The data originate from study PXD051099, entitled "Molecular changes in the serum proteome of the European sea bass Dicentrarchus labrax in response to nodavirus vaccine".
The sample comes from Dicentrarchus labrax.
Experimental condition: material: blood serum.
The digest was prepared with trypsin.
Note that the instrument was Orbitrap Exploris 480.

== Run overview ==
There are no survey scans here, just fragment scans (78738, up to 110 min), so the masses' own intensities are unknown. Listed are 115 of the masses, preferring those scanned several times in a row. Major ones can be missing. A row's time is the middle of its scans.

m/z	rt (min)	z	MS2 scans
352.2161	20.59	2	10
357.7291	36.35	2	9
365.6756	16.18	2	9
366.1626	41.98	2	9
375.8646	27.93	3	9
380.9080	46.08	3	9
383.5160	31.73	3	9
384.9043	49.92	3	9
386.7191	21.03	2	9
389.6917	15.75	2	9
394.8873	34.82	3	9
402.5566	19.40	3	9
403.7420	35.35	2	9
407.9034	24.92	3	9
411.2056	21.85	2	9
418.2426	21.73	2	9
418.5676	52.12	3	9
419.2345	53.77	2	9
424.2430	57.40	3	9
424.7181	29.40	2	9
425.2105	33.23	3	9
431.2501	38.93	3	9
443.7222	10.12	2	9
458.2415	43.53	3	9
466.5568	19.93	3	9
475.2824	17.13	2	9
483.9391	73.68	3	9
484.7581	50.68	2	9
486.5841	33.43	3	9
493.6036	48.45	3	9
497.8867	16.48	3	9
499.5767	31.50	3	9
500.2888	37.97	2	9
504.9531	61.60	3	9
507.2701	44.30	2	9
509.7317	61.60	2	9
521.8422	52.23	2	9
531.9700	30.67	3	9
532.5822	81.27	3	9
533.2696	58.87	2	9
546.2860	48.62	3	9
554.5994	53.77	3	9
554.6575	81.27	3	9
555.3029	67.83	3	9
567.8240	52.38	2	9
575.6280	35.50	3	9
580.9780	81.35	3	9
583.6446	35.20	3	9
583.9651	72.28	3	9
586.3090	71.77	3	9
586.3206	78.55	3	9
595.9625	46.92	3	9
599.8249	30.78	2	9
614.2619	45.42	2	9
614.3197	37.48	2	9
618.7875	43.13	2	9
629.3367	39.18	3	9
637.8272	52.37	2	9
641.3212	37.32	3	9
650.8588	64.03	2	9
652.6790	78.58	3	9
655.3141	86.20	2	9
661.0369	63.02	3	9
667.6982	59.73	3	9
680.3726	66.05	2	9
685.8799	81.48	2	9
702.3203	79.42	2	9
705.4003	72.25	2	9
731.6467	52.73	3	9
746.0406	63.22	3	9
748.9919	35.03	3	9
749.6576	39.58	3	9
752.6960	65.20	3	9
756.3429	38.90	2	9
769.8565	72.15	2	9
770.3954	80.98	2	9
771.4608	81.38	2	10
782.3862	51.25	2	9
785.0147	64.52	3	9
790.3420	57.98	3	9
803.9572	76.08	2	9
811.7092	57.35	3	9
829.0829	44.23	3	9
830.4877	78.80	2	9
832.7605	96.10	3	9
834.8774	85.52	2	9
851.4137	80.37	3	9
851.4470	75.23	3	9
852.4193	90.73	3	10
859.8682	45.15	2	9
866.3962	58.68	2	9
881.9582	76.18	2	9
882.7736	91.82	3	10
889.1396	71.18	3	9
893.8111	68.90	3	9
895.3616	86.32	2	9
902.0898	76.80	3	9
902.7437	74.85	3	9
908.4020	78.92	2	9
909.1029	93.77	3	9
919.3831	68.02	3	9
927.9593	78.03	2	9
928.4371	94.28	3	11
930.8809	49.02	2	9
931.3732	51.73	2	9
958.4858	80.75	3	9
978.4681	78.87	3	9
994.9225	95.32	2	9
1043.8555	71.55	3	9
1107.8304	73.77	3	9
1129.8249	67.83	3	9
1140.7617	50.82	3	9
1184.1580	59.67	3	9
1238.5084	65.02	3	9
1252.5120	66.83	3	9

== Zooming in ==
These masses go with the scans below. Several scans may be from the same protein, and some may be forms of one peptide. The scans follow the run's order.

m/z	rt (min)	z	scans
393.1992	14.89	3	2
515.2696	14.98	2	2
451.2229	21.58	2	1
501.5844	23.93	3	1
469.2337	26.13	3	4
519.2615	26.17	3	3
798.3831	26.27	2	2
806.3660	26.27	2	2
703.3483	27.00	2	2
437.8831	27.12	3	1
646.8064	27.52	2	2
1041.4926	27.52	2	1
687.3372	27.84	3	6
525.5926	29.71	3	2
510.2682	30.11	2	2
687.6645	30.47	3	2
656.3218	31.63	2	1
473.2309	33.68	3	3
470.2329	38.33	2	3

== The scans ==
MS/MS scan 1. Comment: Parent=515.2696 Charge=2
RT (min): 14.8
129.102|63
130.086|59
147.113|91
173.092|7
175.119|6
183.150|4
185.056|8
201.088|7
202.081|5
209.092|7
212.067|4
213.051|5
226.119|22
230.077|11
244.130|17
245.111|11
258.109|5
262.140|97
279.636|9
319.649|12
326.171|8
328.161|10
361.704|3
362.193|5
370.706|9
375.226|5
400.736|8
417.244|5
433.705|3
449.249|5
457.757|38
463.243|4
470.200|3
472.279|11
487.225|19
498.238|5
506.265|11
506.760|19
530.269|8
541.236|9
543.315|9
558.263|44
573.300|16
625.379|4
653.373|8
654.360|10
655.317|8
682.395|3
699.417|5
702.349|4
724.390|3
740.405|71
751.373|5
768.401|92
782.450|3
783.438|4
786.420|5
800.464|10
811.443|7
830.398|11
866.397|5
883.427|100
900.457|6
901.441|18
Peak assignments: 129.102 -> y1-18; 130.086 -> y1-17; 147.113 -> y1; 202.081 -> a2; 212.067 -> b2-18; 213.051 -> b2-17; 230.077 -> b2; 244.130 -> y2-18; 245.111 -> y2-17; 262.140 -> y2; 279.636 -> b5^2; 319.649 -> b6-17^2; 326.171 -> int PID; 328.161 -> b6^2; 375.226 -> y3; 400.736 -> y7^2; 433.705 -> b8-17^2; 457.757 -> y8^2; 470.200 -> b4-17; 472.279 -> y4; 487.225 -> b4; 506.265 -> parent-18^2; 506.760 -> parent-17^2; 530.269 -> a5; 541.236 -> b5-17; 543.315 -> y5; 558.263 -> b5; 655.317 -> b6; 682.395 -> y6-17; 699.417 -> y6; 740.405 -> a7; 751.373 -> b7-17; 768.401 -> b7; 782.450 -> y7-18; 783.438 -> y7-17; 800.464 -> y7; 866.397 -> b8-17; 883.427 -> b8
Candidates, best first: {"DNTRAPIDK": 0.99}
From: Serotransferrin (A0A8C4EEN9)

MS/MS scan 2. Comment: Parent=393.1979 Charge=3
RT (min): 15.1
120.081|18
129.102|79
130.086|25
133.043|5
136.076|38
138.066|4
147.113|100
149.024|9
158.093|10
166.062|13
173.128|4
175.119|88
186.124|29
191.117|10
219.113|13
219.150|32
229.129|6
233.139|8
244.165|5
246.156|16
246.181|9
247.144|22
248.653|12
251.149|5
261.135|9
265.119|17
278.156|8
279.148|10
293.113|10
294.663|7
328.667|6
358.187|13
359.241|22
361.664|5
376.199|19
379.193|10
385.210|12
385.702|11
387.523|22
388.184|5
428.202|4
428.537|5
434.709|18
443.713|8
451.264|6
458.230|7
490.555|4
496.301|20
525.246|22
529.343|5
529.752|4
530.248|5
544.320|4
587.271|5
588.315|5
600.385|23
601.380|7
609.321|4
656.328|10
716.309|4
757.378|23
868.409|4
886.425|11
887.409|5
Peak assignments: 133.043 -> imm(C(cam)); 136.076 -> imm(Y); 158.093 -> y1-17; 175.119 -> y1; 229.129 -> y2-17; 246.156 -> y2; 248.653 -> y4^2; 328.667 -> y5^2; 359.241 -> y3; 379.193 -> y6^2; 387.523 -> parent-17^3; 434.709 -> y7-18^2; 443.713 -> y7^2; 496.301 -> y4; 525.246 -> y8^2; 656.328 -> y5; 757.378 -> y6; 868.409 -> y7-18; 886.425 -> y7
Candidates, best first: {"KYETC(cam)HLAR": 0.99}
From: Serotransferrin (A0A8C4EEN9)

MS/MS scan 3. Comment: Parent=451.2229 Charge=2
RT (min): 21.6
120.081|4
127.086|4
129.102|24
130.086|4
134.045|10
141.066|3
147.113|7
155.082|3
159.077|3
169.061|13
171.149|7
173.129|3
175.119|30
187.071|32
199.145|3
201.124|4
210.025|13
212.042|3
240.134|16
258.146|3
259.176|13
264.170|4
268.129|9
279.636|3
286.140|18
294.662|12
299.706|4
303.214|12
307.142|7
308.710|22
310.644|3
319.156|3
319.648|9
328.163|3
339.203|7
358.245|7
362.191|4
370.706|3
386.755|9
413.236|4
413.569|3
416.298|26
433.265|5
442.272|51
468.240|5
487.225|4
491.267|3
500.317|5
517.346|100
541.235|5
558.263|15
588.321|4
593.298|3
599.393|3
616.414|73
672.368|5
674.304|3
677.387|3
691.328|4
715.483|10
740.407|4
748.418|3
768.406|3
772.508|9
Relative to scan 1, the neutral mass is about 128.09 Da lighter. The peaks in common include scan 1's b4, b5, b5^2, b6^2 and b7. Shifted by that mass: that scan's y2 to 134.045 (y1 here), y7 to 672.368 (y6 here).
Peak assignments: 134.045 -> y1; 279.636 -> b5^2; 319.156 -> b6-18^2; 319.648 -> b6-17^2; 328.163 -> b6^2; 487.225 -> b4; 541.235 -> b5-17; 558.263 -> b5; 672.368 -> y6; 740.407 -> a7; 768.406 -> b7
Candidates, best first: {"DNTRAPID": 0.75}
From: Serotransferrin (A0A8C4EEN9), if the peptide is right

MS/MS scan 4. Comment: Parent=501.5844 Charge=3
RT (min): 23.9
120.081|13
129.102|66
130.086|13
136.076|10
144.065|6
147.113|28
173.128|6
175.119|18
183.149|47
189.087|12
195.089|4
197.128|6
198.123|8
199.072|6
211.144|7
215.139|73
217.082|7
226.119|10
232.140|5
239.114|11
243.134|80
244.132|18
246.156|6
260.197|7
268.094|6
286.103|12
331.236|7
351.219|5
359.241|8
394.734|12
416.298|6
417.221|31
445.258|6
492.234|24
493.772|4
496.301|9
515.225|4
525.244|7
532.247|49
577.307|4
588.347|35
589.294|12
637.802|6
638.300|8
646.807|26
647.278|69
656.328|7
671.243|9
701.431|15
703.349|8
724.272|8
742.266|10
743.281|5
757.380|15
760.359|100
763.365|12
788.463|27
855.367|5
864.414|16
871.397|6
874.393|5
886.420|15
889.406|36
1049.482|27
Against scan 2, the neutral mass is about 325.16 Da heavier. Recurring here: scan 2's y1, y2, y3, y4, y5, y6, y7 and y8^2.
Peak assignments: 136.076 -> imm(Y); 175.119 -> y1; 183.149 -> a2; 211.144 -> b2; 246.156 -> y2; 359.241 -> y3; 496.301 -> y4; 525.244 -> y8^2; 589.294 -> y9^2; 637.802 -> y10-18^2; 638.300 -> y10-17^2; 646.807 -> y10^2; 656.328 -> y5; 703.349 -> y11^2; 757.380 -> y6; 886.420 -> y7; 1049.482 -> y8
Candidates, best first: {"PIDKYETC(cam)HLAR": 0.99}
From: Serotransferrin (A0A8C4EEN9)

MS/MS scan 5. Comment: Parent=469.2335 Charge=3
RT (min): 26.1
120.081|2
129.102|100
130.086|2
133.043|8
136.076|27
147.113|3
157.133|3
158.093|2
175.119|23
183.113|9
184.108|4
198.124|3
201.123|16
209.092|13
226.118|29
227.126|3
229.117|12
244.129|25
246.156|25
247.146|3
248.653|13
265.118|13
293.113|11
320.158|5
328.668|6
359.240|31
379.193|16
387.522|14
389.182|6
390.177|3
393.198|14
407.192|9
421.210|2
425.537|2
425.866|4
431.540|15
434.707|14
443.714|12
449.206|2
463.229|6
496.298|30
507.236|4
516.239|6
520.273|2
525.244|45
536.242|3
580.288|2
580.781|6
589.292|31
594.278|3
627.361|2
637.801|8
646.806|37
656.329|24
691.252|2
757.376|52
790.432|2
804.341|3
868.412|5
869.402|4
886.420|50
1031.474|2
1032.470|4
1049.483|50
Against scan 4, this peptide measures about 97.05 Da lighter. Recurring here: scan 4's y4, y5, y6, y7, y8, y8^2, y9^2 and y10^2.
Peak assignments: 133.043 -> imm(C(cam)); 136.076 -> imm(Y); 158.093 -> y1-17; 175.119 -> y1; 201.123 -> a2; 229.117 -> b2; 244.129 -> int DK; 246.156 -> y2; 248.653 -> y4^2; 265.118 -> int YE-28; 293.113 -> int YE; 320.158 -> y5-17^2; 328.668 -> y5^2; 359.240 -> y3; 379.193 -> y6^2; 393.198 -> y9^3; 407.192 -> int DKY; 421.210 -> int KYE; 431.540 -> y10^3; 434.707 -> y7-18^2; 443.714 -> y7^2; 463.229 -> parent-18^3; 496.298 -> y4; 516.239 -> y8-18^2; 520.273 -> b4; 525.244 -> y8^2; 580.288 -> y9-18^2; 589.292 -> y9^2; 637.801 -> y10-18^2; 646.806 -> y10^2; 656.329 -> y5; 757.376 -> y6; 868.412 -> y7-18; 886.420 -> y7; 1031.474 -> y8-18; 1049.483 -> y8
Candidates, best first: {"IDKYETC(cam)HLAR": 0.99}
From: Serotransferrin (A0A8C4EEN9)

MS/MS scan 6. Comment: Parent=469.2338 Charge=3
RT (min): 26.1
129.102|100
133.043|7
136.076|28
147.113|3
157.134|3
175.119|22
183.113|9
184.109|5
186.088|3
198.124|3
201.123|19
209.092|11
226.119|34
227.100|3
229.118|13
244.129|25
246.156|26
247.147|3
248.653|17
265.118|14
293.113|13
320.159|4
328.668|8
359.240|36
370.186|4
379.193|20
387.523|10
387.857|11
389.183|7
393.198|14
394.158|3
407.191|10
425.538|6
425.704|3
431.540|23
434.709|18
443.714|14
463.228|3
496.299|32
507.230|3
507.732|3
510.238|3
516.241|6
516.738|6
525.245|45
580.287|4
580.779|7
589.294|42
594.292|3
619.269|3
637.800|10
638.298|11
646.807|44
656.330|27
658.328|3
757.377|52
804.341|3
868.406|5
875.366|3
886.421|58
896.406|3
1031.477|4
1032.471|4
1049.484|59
The same precursor as scan 5 and at about the same time. Shared peaks include that scan's y7, y7^2, y8, y8^2, y9^2, y9^3, y10^2 and y10^3.
Peak assignments: 133.043 -> imm(C(cam)); 136.076 -> imm(Y); 175.119 -> y1; 201.123 -> a2; 229.118 -> b2; 244.129 -> int DK; 246.156 -> y2; 248.653 -> y4^2; 265.118 -> int YE-28; 293.113 -> int YE; 320.159 -> y5-17^2; 328.668 -> y5^2; 359.240 -> y3; 370.186 -> y6-18^2; 379.193 -> y6^2; 393.198 -> y9^3; 394.158 -> int YET; 407.191 -> int DKY; 431.540 -> y10^3; 434.709 -> y7-18^2; 443.714 -> y7^2; 463.228 -> parent-18^3; 496.299 -> y4; 516.241 -> y8-18^2; 516.738 -> y8-18^2 13C; 525.245 -> y8^2; 580.287 -> y9-18^2; 580.779 -> b9^2; 589.294 -> y9^2; 637.800 -> y10-18^2; 638.298 -> y10-17^2; 646.807 -> y10^2; 656.330 -> y5; 757.377 -> y6; 868.406 -> y7-18; 886.421 -> y7; 1031.477 -> y8-18; 1049.484 -> y8
Candidates, best first: {"IDKYETC(cam)HLAR": 0.99}
From: Serotransferrin (A0A8C4EEN9)

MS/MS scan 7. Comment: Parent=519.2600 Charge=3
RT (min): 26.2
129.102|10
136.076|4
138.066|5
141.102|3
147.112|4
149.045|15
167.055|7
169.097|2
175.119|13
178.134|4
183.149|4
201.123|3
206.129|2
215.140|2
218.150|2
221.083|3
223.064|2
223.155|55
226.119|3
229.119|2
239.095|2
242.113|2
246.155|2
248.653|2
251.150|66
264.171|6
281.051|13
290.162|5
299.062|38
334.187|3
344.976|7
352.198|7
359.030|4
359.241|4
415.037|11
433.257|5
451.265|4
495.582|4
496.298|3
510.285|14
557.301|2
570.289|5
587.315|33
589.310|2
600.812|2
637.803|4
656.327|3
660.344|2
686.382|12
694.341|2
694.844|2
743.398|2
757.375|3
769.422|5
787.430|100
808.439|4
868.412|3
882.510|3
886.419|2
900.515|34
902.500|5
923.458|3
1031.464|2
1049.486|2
Peak assignments: none made
Candidates, best first: no confident match

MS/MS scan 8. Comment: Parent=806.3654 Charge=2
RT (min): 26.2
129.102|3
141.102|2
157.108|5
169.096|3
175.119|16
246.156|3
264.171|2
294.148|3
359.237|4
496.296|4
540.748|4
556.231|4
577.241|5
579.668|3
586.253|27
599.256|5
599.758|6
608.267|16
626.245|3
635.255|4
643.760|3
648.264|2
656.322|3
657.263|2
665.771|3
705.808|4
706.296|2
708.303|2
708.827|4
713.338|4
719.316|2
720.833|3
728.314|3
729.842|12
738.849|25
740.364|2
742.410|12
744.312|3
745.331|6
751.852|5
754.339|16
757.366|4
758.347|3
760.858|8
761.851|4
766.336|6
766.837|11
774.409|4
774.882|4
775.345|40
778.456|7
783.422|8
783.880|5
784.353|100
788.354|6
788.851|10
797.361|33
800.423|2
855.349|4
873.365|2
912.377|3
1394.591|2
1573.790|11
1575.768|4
Compared with scan 4, this peptide measures about 108.98 Da heavier. Recurring here: that scan's y1, y2, y3, y4, y5 and y6.
Peak assignments: 141.102 -> a2; 157.108 -> y1-18; 169.096 -> b2; 175.119 -> y1; 246.156 -> y2; 264.171 -> b3-18; 359.237 -> y3; 496.296 -> y4; 599.256 -> y9-18^2; 599.758 -> y9-17^2; 608.267 -> y9^2; 656.322 -> y5; 657.263 -> y10-17^2; 665.771 -> y10^2; 719.316 -> b12^2; 740.364 -> y6-17; 757.366 -> y6; 761.851 -> y12-18^2; 797.361 -> parent-18^2; 855.349 -> b7
Candidates, best first: {"APIDKYETC(cam)HLAR with a calcium ion in place of two protons (+37.947 Da); the site is not settled": 0.90}
From: Serotransferrin (A0A8C4EEN9)

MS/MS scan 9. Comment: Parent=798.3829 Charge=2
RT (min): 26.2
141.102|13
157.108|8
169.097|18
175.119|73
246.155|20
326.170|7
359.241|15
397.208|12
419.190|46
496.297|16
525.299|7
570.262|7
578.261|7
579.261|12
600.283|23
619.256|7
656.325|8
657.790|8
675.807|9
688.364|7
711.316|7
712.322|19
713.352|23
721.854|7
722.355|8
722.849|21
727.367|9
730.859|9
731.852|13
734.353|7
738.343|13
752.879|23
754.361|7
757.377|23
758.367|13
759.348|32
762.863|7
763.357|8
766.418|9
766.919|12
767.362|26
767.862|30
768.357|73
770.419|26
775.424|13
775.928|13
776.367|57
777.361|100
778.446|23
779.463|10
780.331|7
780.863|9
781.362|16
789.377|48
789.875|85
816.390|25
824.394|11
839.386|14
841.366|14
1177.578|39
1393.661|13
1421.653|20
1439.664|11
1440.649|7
Peak assignments: none made
Candidates, best first: not identified

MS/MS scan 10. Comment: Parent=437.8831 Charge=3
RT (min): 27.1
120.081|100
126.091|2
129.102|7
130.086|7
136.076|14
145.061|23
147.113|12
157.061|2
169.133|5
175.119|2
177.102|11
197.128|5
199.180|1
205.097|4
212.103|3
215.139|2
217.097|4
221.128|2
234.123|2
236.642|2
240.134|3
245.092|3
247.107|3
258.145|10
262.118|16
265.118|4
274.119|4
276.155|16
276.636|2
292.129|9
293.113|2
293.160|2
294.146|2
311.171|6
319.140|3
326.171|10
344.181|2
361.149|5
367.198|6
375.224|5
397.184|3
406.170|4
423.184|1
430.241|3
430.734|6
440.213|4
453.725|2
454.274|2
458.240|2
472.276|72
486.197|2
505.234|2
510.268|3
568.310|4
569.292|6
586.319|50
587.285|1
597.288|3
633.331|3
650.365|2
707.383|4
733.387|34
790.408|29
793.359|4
Peak assignments: 136.076 -> imm(Y); 175.119 -> y1; 265.118 -> a2; 293.113 -> b2; 397.184 -> y6^2; 453.725 -> y7^2; 505.234 -> y4; 510.268 -> y8^2; 633.331 -> y5; 793.359 -> y6
Candidates, best first: {"YELLC(cam)KDNTR": 0.85}
From: Serotransferrin (A0A8C4EEN9)

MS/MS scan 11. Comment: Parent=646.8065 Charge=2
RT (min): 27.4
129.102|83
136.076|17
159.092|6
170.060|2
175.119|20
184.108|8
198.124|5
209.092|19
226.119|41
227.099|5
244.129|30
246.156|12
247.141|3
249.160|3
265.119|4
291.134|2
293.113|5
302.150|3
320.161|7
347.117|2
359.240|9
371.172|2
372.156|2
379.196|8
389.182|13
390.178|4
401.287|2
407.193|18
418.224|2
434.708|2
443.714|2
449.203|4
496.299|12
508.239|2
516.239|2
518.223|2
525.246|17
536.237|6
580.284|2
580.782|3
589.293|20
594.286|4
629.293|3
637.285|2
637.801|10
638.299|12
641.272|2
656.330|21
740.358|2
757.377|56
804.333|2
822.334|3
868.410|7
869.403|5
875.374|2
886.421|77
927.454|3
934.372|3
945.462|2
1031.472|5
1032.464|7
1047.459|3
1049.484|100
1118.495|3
Relative to scan 5, this peptide measures about 113.08 Da lighter. Shared peaks include scan 5's y5, y6, y6^2, y7, y7^2, y8, y8^2 and y9^2. Shifted by that mass: that scan's b4 to 407.193 (b3 here).
Peak assignments: 136.076 -> imm(Y); 175.119 -> y1; 226.119 -> b2-18; 244.129 -> b2; 246.156 -> y2; 265.119 -> int YE-28; 293.113 -> int YE; 359.240 -> y3; 379.196 -> y6^2; 389.182 -> b3-18; 407.193 -> b3; 434.708 -> y7-18^2; 443.714 -> y7^2; 496.299 -> y4; 508.239 -> a4; 516.239 -> y8-18^2; 518.223 -> b4-18; 525.246 -> y8^2; 536.237 -> b4; 580.284 -> y9-18^2; 580.782 -> y9-17^2; 589.293 -> y9^2; 637.285 -> b5; 637.801 -> parent-18^2; 638.299 -> parent-17^2; 656.330 -> y5; 740.358 -> y6-17; 757.377 -> y6; 868.410 -> y7-18; 886.421 -> y7; 934.372 -> b7; 1031.472 -> y8-18; 1032.464 -> y8-17; 1047.459 -> b8; 1049.484 -> y8; 1118.495 -> b9
Candidates, best first: {"DKYETC(cam)HLAR": 0.99}
From: Serotransferrin (A0A8C4EEN9)

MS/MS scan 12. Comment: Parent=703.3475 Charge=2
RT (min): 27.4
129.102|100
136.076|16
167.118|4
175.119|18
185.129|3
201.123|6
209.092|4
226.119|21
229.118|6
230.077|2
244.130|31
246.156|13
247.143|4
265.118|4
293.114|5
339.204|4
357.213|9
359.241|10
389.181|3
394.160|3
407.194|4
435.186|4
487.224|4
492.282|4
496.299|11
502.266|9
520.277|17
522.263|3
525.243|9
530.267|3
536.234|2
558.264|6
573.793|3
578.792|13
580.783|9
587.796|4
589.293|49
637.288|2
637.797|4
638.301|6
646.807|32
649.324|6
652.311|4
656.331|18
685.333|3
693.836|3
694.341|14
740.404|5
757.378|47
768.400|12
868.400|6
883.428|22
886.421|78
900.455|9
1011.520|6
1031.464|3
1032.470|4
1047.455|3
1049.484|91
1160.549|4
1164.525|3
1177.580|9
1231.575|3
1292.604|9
Same neutral mass as scan 6, in a different charge state. The peaks in common include scan 6's y4, y5, y6, y7, y8, y8^2, y9^2 and y10^2.
Peak assignments: 136.076 -> imm(Y); 175.119 -> y1; 185.129 -> int LA; 201.123 -> a2; 229.118 -> b2; 244.130 -> int DK; 246.156 -> y2; 265.118 -> int YE-28; 293.114 -> int YE; 339.204 -> b3-18; 357.213 -> b3; 359.241 -> y3; 394.160 -> int YET; 407.194 -> int DKY; 492.282 -> a4; 496.299 -> y4; 502.266 -> b4-18; 520.277 -> b4; 525.243 -> y8^2; 536.234 -> int DKYE; 589.293 -> y9^2; 637.797 -> y10-18^2; 638.301 -> y10-18^2 13C; 646.807 -> y10^2; 649.324 -> b5; 656.331 -> y5; 694.341 -> parent-18^2; 757.378 -> y6; 886.421 -> y7; 1047.455 -> b8; 1049.484 -> y8; 1160.549 -> b9; 1177.580 -> y9; 1231.575 -> b10; 1292.604 -> y10
Candidates, best first: {"IDKYETC(cam)HLAR": 0.99}
From: Serotransferrin (A0A8C4EEN9)

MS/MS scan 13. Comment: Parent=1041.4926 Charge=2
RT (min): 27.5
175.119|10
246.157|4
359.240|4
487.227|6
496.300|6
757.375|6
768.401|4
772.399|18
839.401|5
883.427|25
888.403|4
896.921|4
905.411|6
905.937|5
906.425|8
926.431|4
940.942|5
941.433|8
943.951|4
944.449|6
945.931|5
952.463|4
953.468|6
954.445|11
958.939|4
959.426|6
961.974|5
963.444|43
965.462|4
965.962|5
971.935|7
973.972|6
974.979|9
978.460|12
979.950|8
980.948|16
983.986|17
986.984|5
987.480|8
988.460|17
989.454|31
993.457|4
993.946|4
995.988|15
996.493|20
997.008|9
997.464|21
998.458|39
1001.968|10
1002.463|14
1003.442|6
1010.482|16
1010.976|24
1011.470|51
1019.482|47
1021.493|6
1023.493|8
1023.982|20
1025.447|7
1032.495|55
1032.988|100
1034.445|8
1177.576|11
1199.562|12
Against scan 4, the neutral mass is about 579.24 Da heavier. The peaks in common include scan 4's y1, y2, y3, y4 and y6.
Peak assignments: 175.119 -> y1; 246.157 -> y2; 359.240 -> y3; 487.227 -> b4; 496.300 -> y4; 757.375 -> y6; 768.401 -> b7; 883.427 -> b8; 945.931 -> b16-17^2; 954.445 -> b16^2; 974.979 -> y16-18^2; 983.986 -> y16^2; 1032.495 -> parent-18^2; 1032.988 -> parent-17^2; 1199.562 -> y9
Candidates, best first: {"DNTRAPIDKYETC(cam)HLAR with a sodium ion in place of a proton (+21.982 Da); the site is not settled": 0.90}
From: Serotransferrin (A0A8C4EEN9)

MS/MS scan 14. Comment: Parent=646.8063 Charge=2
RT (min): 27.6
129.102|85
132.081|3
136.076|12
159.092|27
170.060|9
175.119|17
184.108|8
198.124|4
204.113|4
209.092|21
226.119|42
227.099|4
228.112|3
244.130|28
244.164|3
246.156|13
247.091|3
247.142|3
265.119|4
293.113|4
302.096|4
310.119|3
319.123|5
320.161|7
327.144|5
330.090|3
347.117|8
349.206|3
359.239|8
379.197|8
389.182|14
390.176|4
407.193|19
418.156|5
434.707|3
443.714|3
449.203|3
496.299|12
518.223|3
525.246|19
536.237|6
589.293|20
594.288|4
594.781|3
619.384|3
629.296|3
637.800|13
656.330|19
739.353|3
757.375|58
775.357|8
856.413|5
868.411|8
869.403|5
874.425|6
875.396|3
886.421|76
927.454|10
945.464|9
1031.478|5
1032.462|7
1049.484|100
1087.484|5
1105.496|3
The same precursor as scan 11 and at about the same time. The peaks in common include that scan's y5, y6, y6^2, y7, y7^2, y8, y8^2 and y9^2.
Peak assignments: 136.076 -> imm(Y); 175.119 -> y1; 226.119 -> b2-18; 244.130 -> b2; 246.156 -> y2; 265.119 -> int YE-28; 293.113 -> int YE; 359.239 -> y3; 379.197 -> y6^2; 389.182 -> b3-18; 407.193 -> b3; 434.707 -> y7-18^2; 443.714 -> y7^2; 496.299 -> y4; 518.223 -> b4-18; 525.246 -> y8^2; 536.237 -> b4; 589.293 -> y9^2; 637.800 -> parent-18^2; 656.330 -> y5; 757.375 -> y6; 868.411 -> y7-18; 886.421 -> y7; 1031.478 -> y8-18; 1032.462 -> y8-17; 1049.484 -> y8
Candidates, best first: {"DKYETC(cam)HLAR": 0.99}
From: Serotransferrin (A0A8C4EEN9)

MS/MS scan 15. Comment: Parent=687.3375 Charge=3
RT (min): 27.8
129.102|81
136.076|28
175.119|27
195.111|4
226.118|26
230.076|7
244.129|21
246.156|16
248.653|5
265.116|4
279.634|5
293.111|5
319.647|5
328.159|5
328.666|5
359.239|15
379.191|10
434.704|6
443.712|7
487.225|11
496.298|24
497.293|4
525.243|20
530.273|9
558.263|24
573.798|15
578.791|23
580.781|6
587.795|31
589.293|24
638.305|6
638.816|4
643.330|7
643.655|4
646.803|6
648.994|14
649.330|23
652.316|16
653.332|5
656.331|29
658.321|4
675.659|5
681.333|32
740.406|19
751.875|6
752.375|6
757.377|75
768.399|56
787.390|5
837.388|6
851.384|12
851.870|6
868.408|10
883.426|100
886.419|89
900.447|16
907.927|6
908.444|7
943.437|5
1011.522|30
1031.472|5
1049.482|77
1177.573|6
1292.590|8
Against scan 13, the neutral mass is about 21.98 Da lighter. The peaks in common include that scan's b4, b7, b8, y1, y2, y3, y4 and y6. Shifted by that mass, divided by the ion's charge: scan 13's b16^2 to 943.437, y9 to 1177.573.
Peak assignments: 136.076 -> imm(Y); 175.119 -> y1; 230.076 -> b2; 244.129 -> int DK; 246.156 -> y2; 248.653 -> y4^2; 265.116 -> int YE-28; 279.634 -> b5^2; 293.111 -> int YE; 319.647 -> b6-17^2; 328.159 -> b6^2; 328.666 -> y5^2; 359.239 -> y3; 379.191 -> y6^2; 434.704 -> y7-18^2; 443.712 -> y7^2; 487.225 -> b4; 496.298 -> y4; 525.243 -> y8^2; 558.263 -> b5; 578.791 -> b10-18^2; 580.781 -> y9-17^2; 587.795 -> b10^2; 589.293 -> y9^2; 646.803 -> y10^2; 648.994 -> y16^3; 649.330 -> y16^3 13C; 652.316 -> b11^2; 656.331 -> y5; 681.333 -> parent-18^3; 740.406 -> a7; 751.875 -> y12^2; 752.375 -> y12^2 13C; 757.377 -> y6; 768.399 -> b7; 787.390 -> y13^2; 851.384 -> b14^2; 868.408 -> y7-18; 883.426 -> b8; 886.419 -> y7; 907.927 -> b15^2; 943.437 -> b16^2; 1011.522 -> b9; 1031.472 -> y8-18; 1049.482 -> y8; 1177.573 -> y9; 1292.590 -> y10
Candidates, best first: {"DNTRAPIDKYETC(cam)HLAR": 0.99}
From: Serotransferrin (A0A8C4EEN9)

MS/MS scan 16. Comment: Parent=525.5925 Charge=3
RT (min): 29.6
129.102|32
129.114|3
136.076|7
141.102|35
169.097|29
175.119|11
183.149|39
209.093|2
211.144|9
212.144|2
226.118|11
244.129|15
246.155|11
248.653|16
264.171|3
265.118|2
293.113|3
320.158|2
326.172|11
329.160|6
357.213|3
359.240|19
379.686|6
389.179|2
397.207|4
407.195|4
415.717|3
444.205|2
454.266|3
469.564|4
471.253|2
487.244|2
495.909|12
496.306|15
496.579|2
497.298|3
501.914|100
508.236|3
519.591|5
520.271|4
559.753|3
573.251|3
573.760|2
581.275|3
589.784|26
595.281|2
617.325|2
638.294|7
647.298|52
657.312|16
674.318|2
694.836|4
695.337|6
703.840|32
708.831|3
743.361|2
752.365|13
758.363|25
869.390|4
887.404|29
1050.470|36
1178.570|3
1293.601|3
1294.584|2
Peak assignments: none made
Candidates, best first: none found

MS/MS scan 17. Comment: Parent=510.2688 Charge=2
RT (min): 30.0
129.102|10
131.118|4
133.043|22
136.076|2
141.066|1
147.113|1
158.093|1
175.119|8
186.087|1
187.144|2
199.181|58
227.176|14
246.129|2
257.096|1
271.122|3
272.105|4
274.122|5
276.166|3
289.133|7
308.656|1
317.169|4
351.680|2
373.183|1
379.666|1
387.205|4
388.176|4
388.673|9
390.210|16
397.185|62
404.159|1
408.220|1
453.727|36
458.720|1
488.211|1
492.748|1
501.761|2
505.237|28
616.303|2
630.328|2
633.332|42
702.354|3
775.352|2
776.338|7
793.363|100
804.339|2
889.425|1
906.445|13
Relative to scan 10, this peptide measures about 292.10 Da lighter. Shared peaks include scan 10's y1, y4, y5, y6, y6^2 and y7^2.
Peak assignments: 133.043 -> imm(C(cam)); 158.093 -> y1-17; 175.119 -> y1; 199.181 -> a2; 227.176 -> b2; 246.129 -> int LC(cam)-28; 274.122 -> int LC(cam); 276.166 -> y2; 289.133 -> int C(cam)K; 308.656 -> y5-17^2; 317.169 -> y5^2; 373.183 -> y3-17; 387.205 -> b3; 388.176 -> y6-18^2; 388.673 -> y6-17^2; 390.210 -> y3; 397.185 -> y6^2; 404.159 -> int C(cam)KD; 453.727 -> y7^2; 488.211 -> y4-17; 501.761 -> parent-17^2; 505.237 -> y4; 616.303 -> y5-17; 630.328 -> b5; 633.332 -> y5; 775.352 -> y6-18; 776.338 -> y6-17; 793.363 -> y6; 889.425 -> y7-17; 906.445 -> y7
Candidates, best first: {"LLC(cam)KDNTR": 0.99}
From: Serotransferrin (A0A8C4EEN9)

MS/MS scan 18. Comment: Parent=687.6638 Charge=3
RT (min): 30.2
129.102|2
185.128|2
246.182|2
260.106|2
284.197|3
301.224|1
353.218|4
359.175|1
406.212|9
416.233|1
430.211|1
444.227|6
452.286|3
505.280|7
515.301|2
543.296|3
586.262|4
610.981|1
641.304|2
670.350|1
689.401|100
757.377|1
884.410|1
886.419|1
Peak assignments: 610.981 -> y15^3; 757.377 -> y6; 884.410 -> b8; 886.419 -> y7
Candidates, best first: {"DN(deam)TRAPIDKYETC(cam)HLAR": 0.50}
From: Serotransferrin (A0A8C4EEN9), if the peptide is right

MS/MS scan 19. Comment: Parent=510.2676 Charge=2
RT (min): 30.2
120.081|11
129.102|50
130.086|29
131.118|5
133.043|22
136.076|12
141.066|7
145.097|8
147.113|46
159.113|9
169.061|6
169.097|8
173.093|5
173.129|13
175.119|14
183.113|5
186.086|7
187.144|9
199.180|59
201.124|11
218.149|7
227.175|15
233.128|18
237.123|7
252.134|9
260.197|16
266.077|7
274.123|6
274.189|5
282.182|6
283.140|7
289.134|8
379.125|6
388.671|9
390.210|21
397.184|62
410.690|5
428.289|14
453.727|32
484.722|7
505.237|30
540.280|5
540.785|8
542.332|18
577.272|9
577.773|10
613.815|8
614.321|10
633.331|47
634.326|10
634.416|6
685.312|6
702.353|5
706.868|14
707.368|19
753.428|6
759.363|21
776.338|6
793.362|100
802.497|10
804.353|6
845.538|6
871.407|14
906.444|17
The same precursor as scan 17 and at about the same time. Recurring here: scan 17's y1, y3, y4, y5, y6, y6^2, y7 and y7^2.
Peak assignments: 133.043 -> imm(C(cam)); 175.119 -> y1; 199.180 -> a2; 227.175 -> b2; 274.123 -> int LC(cam); 289.134 -> int C(cam)K; 388.671 -> y6-17^2; 390.210 -> y3; 397.184 -> y6^2; 453.727 -> y7^2; 505.237 -> y4; 633.331 -> y5; 776.338 -> y6-17; 793.362 -> y6; 906.444 -> y7
Candidates, best first: {"LLC(cam)KDNTR": 0.99}
From: Serotransferrin (A0A8C4EEN9)

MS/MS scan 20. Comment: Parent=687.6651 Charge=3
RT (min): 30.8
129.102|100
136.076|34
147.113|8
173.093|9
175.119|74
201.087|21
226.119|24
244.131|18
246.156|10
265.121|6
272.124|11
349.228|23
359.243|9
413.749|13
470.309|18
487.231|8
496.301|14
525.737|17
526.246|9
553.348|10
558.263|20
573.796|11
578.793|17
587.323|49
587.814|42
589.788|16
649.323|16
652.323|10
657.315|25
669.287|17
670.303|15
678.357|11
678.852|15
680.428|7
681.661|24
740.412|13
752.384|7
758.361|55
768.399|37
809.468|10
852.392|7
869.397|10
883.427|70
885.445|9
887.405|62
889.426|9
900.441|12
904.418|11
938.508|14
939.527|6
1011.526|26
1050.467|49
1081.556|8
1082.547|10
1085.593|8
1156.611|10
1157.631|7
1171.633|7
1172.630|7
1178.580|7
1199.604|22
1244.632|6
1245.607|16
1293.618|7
Peak assignments: none made
Candidates, best first: no confident match

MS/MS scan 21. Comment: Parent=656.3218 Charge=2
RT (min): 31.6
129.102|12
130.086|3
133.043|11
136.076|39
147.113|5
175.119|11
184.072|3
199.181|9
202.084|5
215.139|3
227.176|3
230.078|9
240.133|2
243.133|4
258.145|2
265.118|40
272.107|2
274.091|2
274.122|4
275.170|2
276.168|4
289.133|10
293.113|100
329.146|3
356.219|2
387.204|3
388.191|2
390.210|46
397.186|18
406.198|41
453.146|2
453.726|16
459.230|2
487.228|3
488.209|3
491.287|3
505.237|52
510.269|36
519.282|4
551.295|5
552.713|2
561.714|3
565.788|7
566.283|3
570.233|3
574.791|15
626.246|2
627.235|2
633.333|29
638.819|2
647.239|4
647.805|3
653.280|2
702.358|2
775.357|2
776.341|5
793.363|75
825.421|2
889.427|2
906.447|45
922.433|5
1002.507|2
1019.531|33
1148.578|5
Same neutral mass as scan 10, at another charge, but 5 min later. The peaks in common include that scan's b2, y1, y4, y5, y6, y6^2, y7^2 and y8^2.
Peak assignments: 133.043 -> imm(C(cam)); 136.076 -> imm(Y); 175.119 -> y1; 199.181 -> int LL-28; 202.084 -> int DN-28; 215.139 -> int EL-28; 227.176 -> int LL; 230.078 -> int DN; 243.133 -> int EL; 265.118 -> a2; 274.122 -> int LC(cam); 276.168 -> y2; 289.133 -> int C(cam)K; 293.113 -> b2; 356.219 -> int ELL; 387.204 -> int LLC(cam); 388.191 -> b3-18; 390.210 -> y3; 397.186 -> y6^2; 406.198 -> b3; 453.726 -> y7^2; 487.228 -> y4-18; 488.209 -> y4-17; 491.287 -> a4; 505.237 -> y4; 510.269 -> y8^2; 519.282 -> b4; 565.788 -> y9-18^2; 566.283 -> y9-17^2; 574.791 -> y9^2; 633.333 -> y5; 647.805 -> parent-17^2; 775.357 -> y6-18; 776.341 -> y6-17; 793.363 -> y6; 889.427 -> y7-17; 906.447 -> y7; 922.433 -> b7; 1002.507 -> y8-17; 1019.531 -> y8; 1148.578 -> y9
Candidates, best first: {"YELLC(cam)KDNTR": 0.99}
From: Serotransferrin (A0A8C4EEN9)

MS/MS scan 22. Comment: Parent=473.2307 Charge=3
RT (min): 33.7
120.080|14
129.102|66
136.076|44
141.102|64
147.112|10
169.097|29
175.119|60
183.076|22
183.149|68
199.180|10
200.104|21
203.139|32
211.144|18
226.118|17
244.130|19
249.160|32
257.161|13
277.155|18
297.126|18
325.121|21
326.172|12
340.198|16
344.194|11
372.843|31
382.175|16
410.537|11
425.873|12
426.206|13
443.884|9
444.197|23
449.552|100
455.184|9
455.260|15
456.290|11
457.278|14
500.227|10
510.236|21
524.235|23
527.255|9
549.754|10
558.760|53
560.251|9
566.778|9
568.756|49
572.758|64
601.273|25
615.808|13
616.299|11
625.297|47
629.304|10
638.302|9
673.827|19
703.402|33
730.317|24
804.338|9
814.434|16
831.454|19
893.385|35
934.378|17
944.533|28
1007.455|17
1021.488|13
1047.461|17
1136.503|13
Peak assignments: 136.076 -> imm(Y); 141.102 -> a2; 169.097 -> b2; 203.139 -> y2; 326.172 -> int PID; 340.198 -> y3; 449.552 -> y11^3; 500.227 -> y4; 568.756 -> y9^2; 601.273 -> y5; 616.299 -> y10-18^2; 625.297 -> y10^2; 673.827 -> y11^2; 730.317 -> y6; 893.385 -> y7; 1021.488 -> y8; 1136.503 -> y9
Candidates, best first: {"APIDKYETC(cam)HLA": 0.99}
From: Serotransferrin (A0A8C4EEN9)

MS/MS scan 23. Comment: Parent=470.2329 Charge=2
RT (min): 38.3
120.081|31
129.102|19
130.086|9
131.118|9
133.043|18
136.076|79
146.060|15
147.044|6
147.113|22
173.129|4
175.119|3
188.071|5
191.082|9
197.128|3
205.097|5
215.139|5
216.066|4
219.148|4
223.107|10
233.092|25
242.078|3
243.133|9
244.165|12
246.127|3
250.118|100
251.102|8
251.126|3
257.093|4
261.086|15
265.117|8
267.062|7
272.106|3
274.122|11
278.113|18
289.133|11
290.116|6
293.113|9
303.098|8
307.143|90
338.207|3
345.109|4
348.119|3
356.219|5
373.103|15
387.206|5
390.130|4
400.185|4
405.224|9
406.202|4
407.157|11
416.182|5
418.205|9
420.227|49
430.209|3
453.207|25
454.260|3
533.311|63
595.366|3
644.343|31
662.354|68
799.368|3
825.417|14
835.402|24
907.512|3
Peak assignments: 129.102 -> y1-18; 130.086 -> y1-17; 133.043 -> imm(C(cam)); 136.076 -> imm(Y); 147.113 -> y1; 215.139 -> int EL-28; 243.133 -> int EL; 246.127 -> int LC(cam)-28; 250.118 -> a2; 261.086 -> b2-17; 265.117 -> int YE-28; 274.122 -> int LC(cam); 278.113 -> b2; 289.133 -> y2-18; 290.116 -> y2-17; 293.113 -> int YE; 307.143 -> y2; 338.207 -> int ELL-18; 356.219 -> int ELL; 387.206 -> int LLC(cam); 390.130 -> b3-17; 407.157 -> b3; 420.227 -> y3; 533.311 -> y4; 644.343 -> y5-18; 662.354 -> y5; 825.417 -> y6
Candidates, best first: {"NYELLC(cam)K": 0.99}
From: Serotransferrin (A0A8C4EEN9)

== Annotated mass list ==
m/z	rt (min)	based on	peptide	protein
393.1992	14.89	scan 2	KYETC(cam)HLAR	Serotransferrin (A0A8C4EEN9)
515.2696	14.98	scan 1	DNTRAPIDK	Serotransferrin (A0A8C4EEN9)
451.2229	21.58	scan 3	DNTRAPID (uncertain)	Serotransferrin (A0A8C4EEN9), if the peptide is right
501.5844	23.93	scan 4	PIDKYETC(cam)HLAR	Serotransferrin (A0A8C4EEN9)
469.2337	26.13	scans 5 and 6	IDKYETC(cam)HLAR	Serotransferrin (A0A8C4EEN9)
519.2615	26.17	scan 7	no label	-
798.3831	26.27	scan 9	no label	-
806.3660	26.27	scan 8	APIDKYETC(cam)HLAR plus a calcium ion in place of two protons (+37.947 Da), site not determined	Serotransferrin (A0A8C4EEN9)
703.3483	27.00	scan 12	IDKYETC(cam)HLAR	Serotransferrin (A0A8C4EEN9)
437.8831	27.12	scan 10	YELLC(cam)KDNTR	Serotransferrin (A0A8C4EEN9)
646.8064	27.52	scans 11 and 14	DKYETC(cam)HLAR	Serotransferrin (A0A8C4EEN9)
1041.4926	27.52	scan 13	DNTRAPIDKYETC(cam)HLAR and a sodium ion in place of a proton (+21.982 Da), position not fixed by the fragments	Serotransferrin (A0A8C4EEN9)
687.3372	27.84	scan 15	DNTRAPIDKYETC(cam)HLAR	Serotransferrin (A0A8C4EEN9)
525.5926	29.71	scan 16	no label	-
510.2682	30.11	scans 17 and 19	LLC(cam)KDNTR	Serotransferrin (A0A8C4EEN9)
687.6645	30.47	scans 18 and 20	DN(deam)TRAPIDKYETC(cam)HLAR (only a guess)	Serotransferrin (A0A8C4EEN9), if the peptide is right
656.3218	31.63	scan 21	YELLC(cam)KDNTR	Serotransferrin (A0A8C4EEN9)
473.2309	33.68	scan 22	APIDKYETC(cam)HLA	Serotransferrin (A0A8C4EEN9)
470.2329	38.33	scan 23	NYELLC(cam)K	Serotransferrin (A0A8C4EEN9)

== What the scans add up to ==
- Scans 1, 2, 4, 5, 6, 8, 10, 11, 12, 13, 14, 15, 17, 19, 21, 22 and 23: 11 peptides of Serotransferrin (A0A8C4EEN9). These scans cover residues 230-253 of its 685 residues. Scans 3 and 18 may belong here too.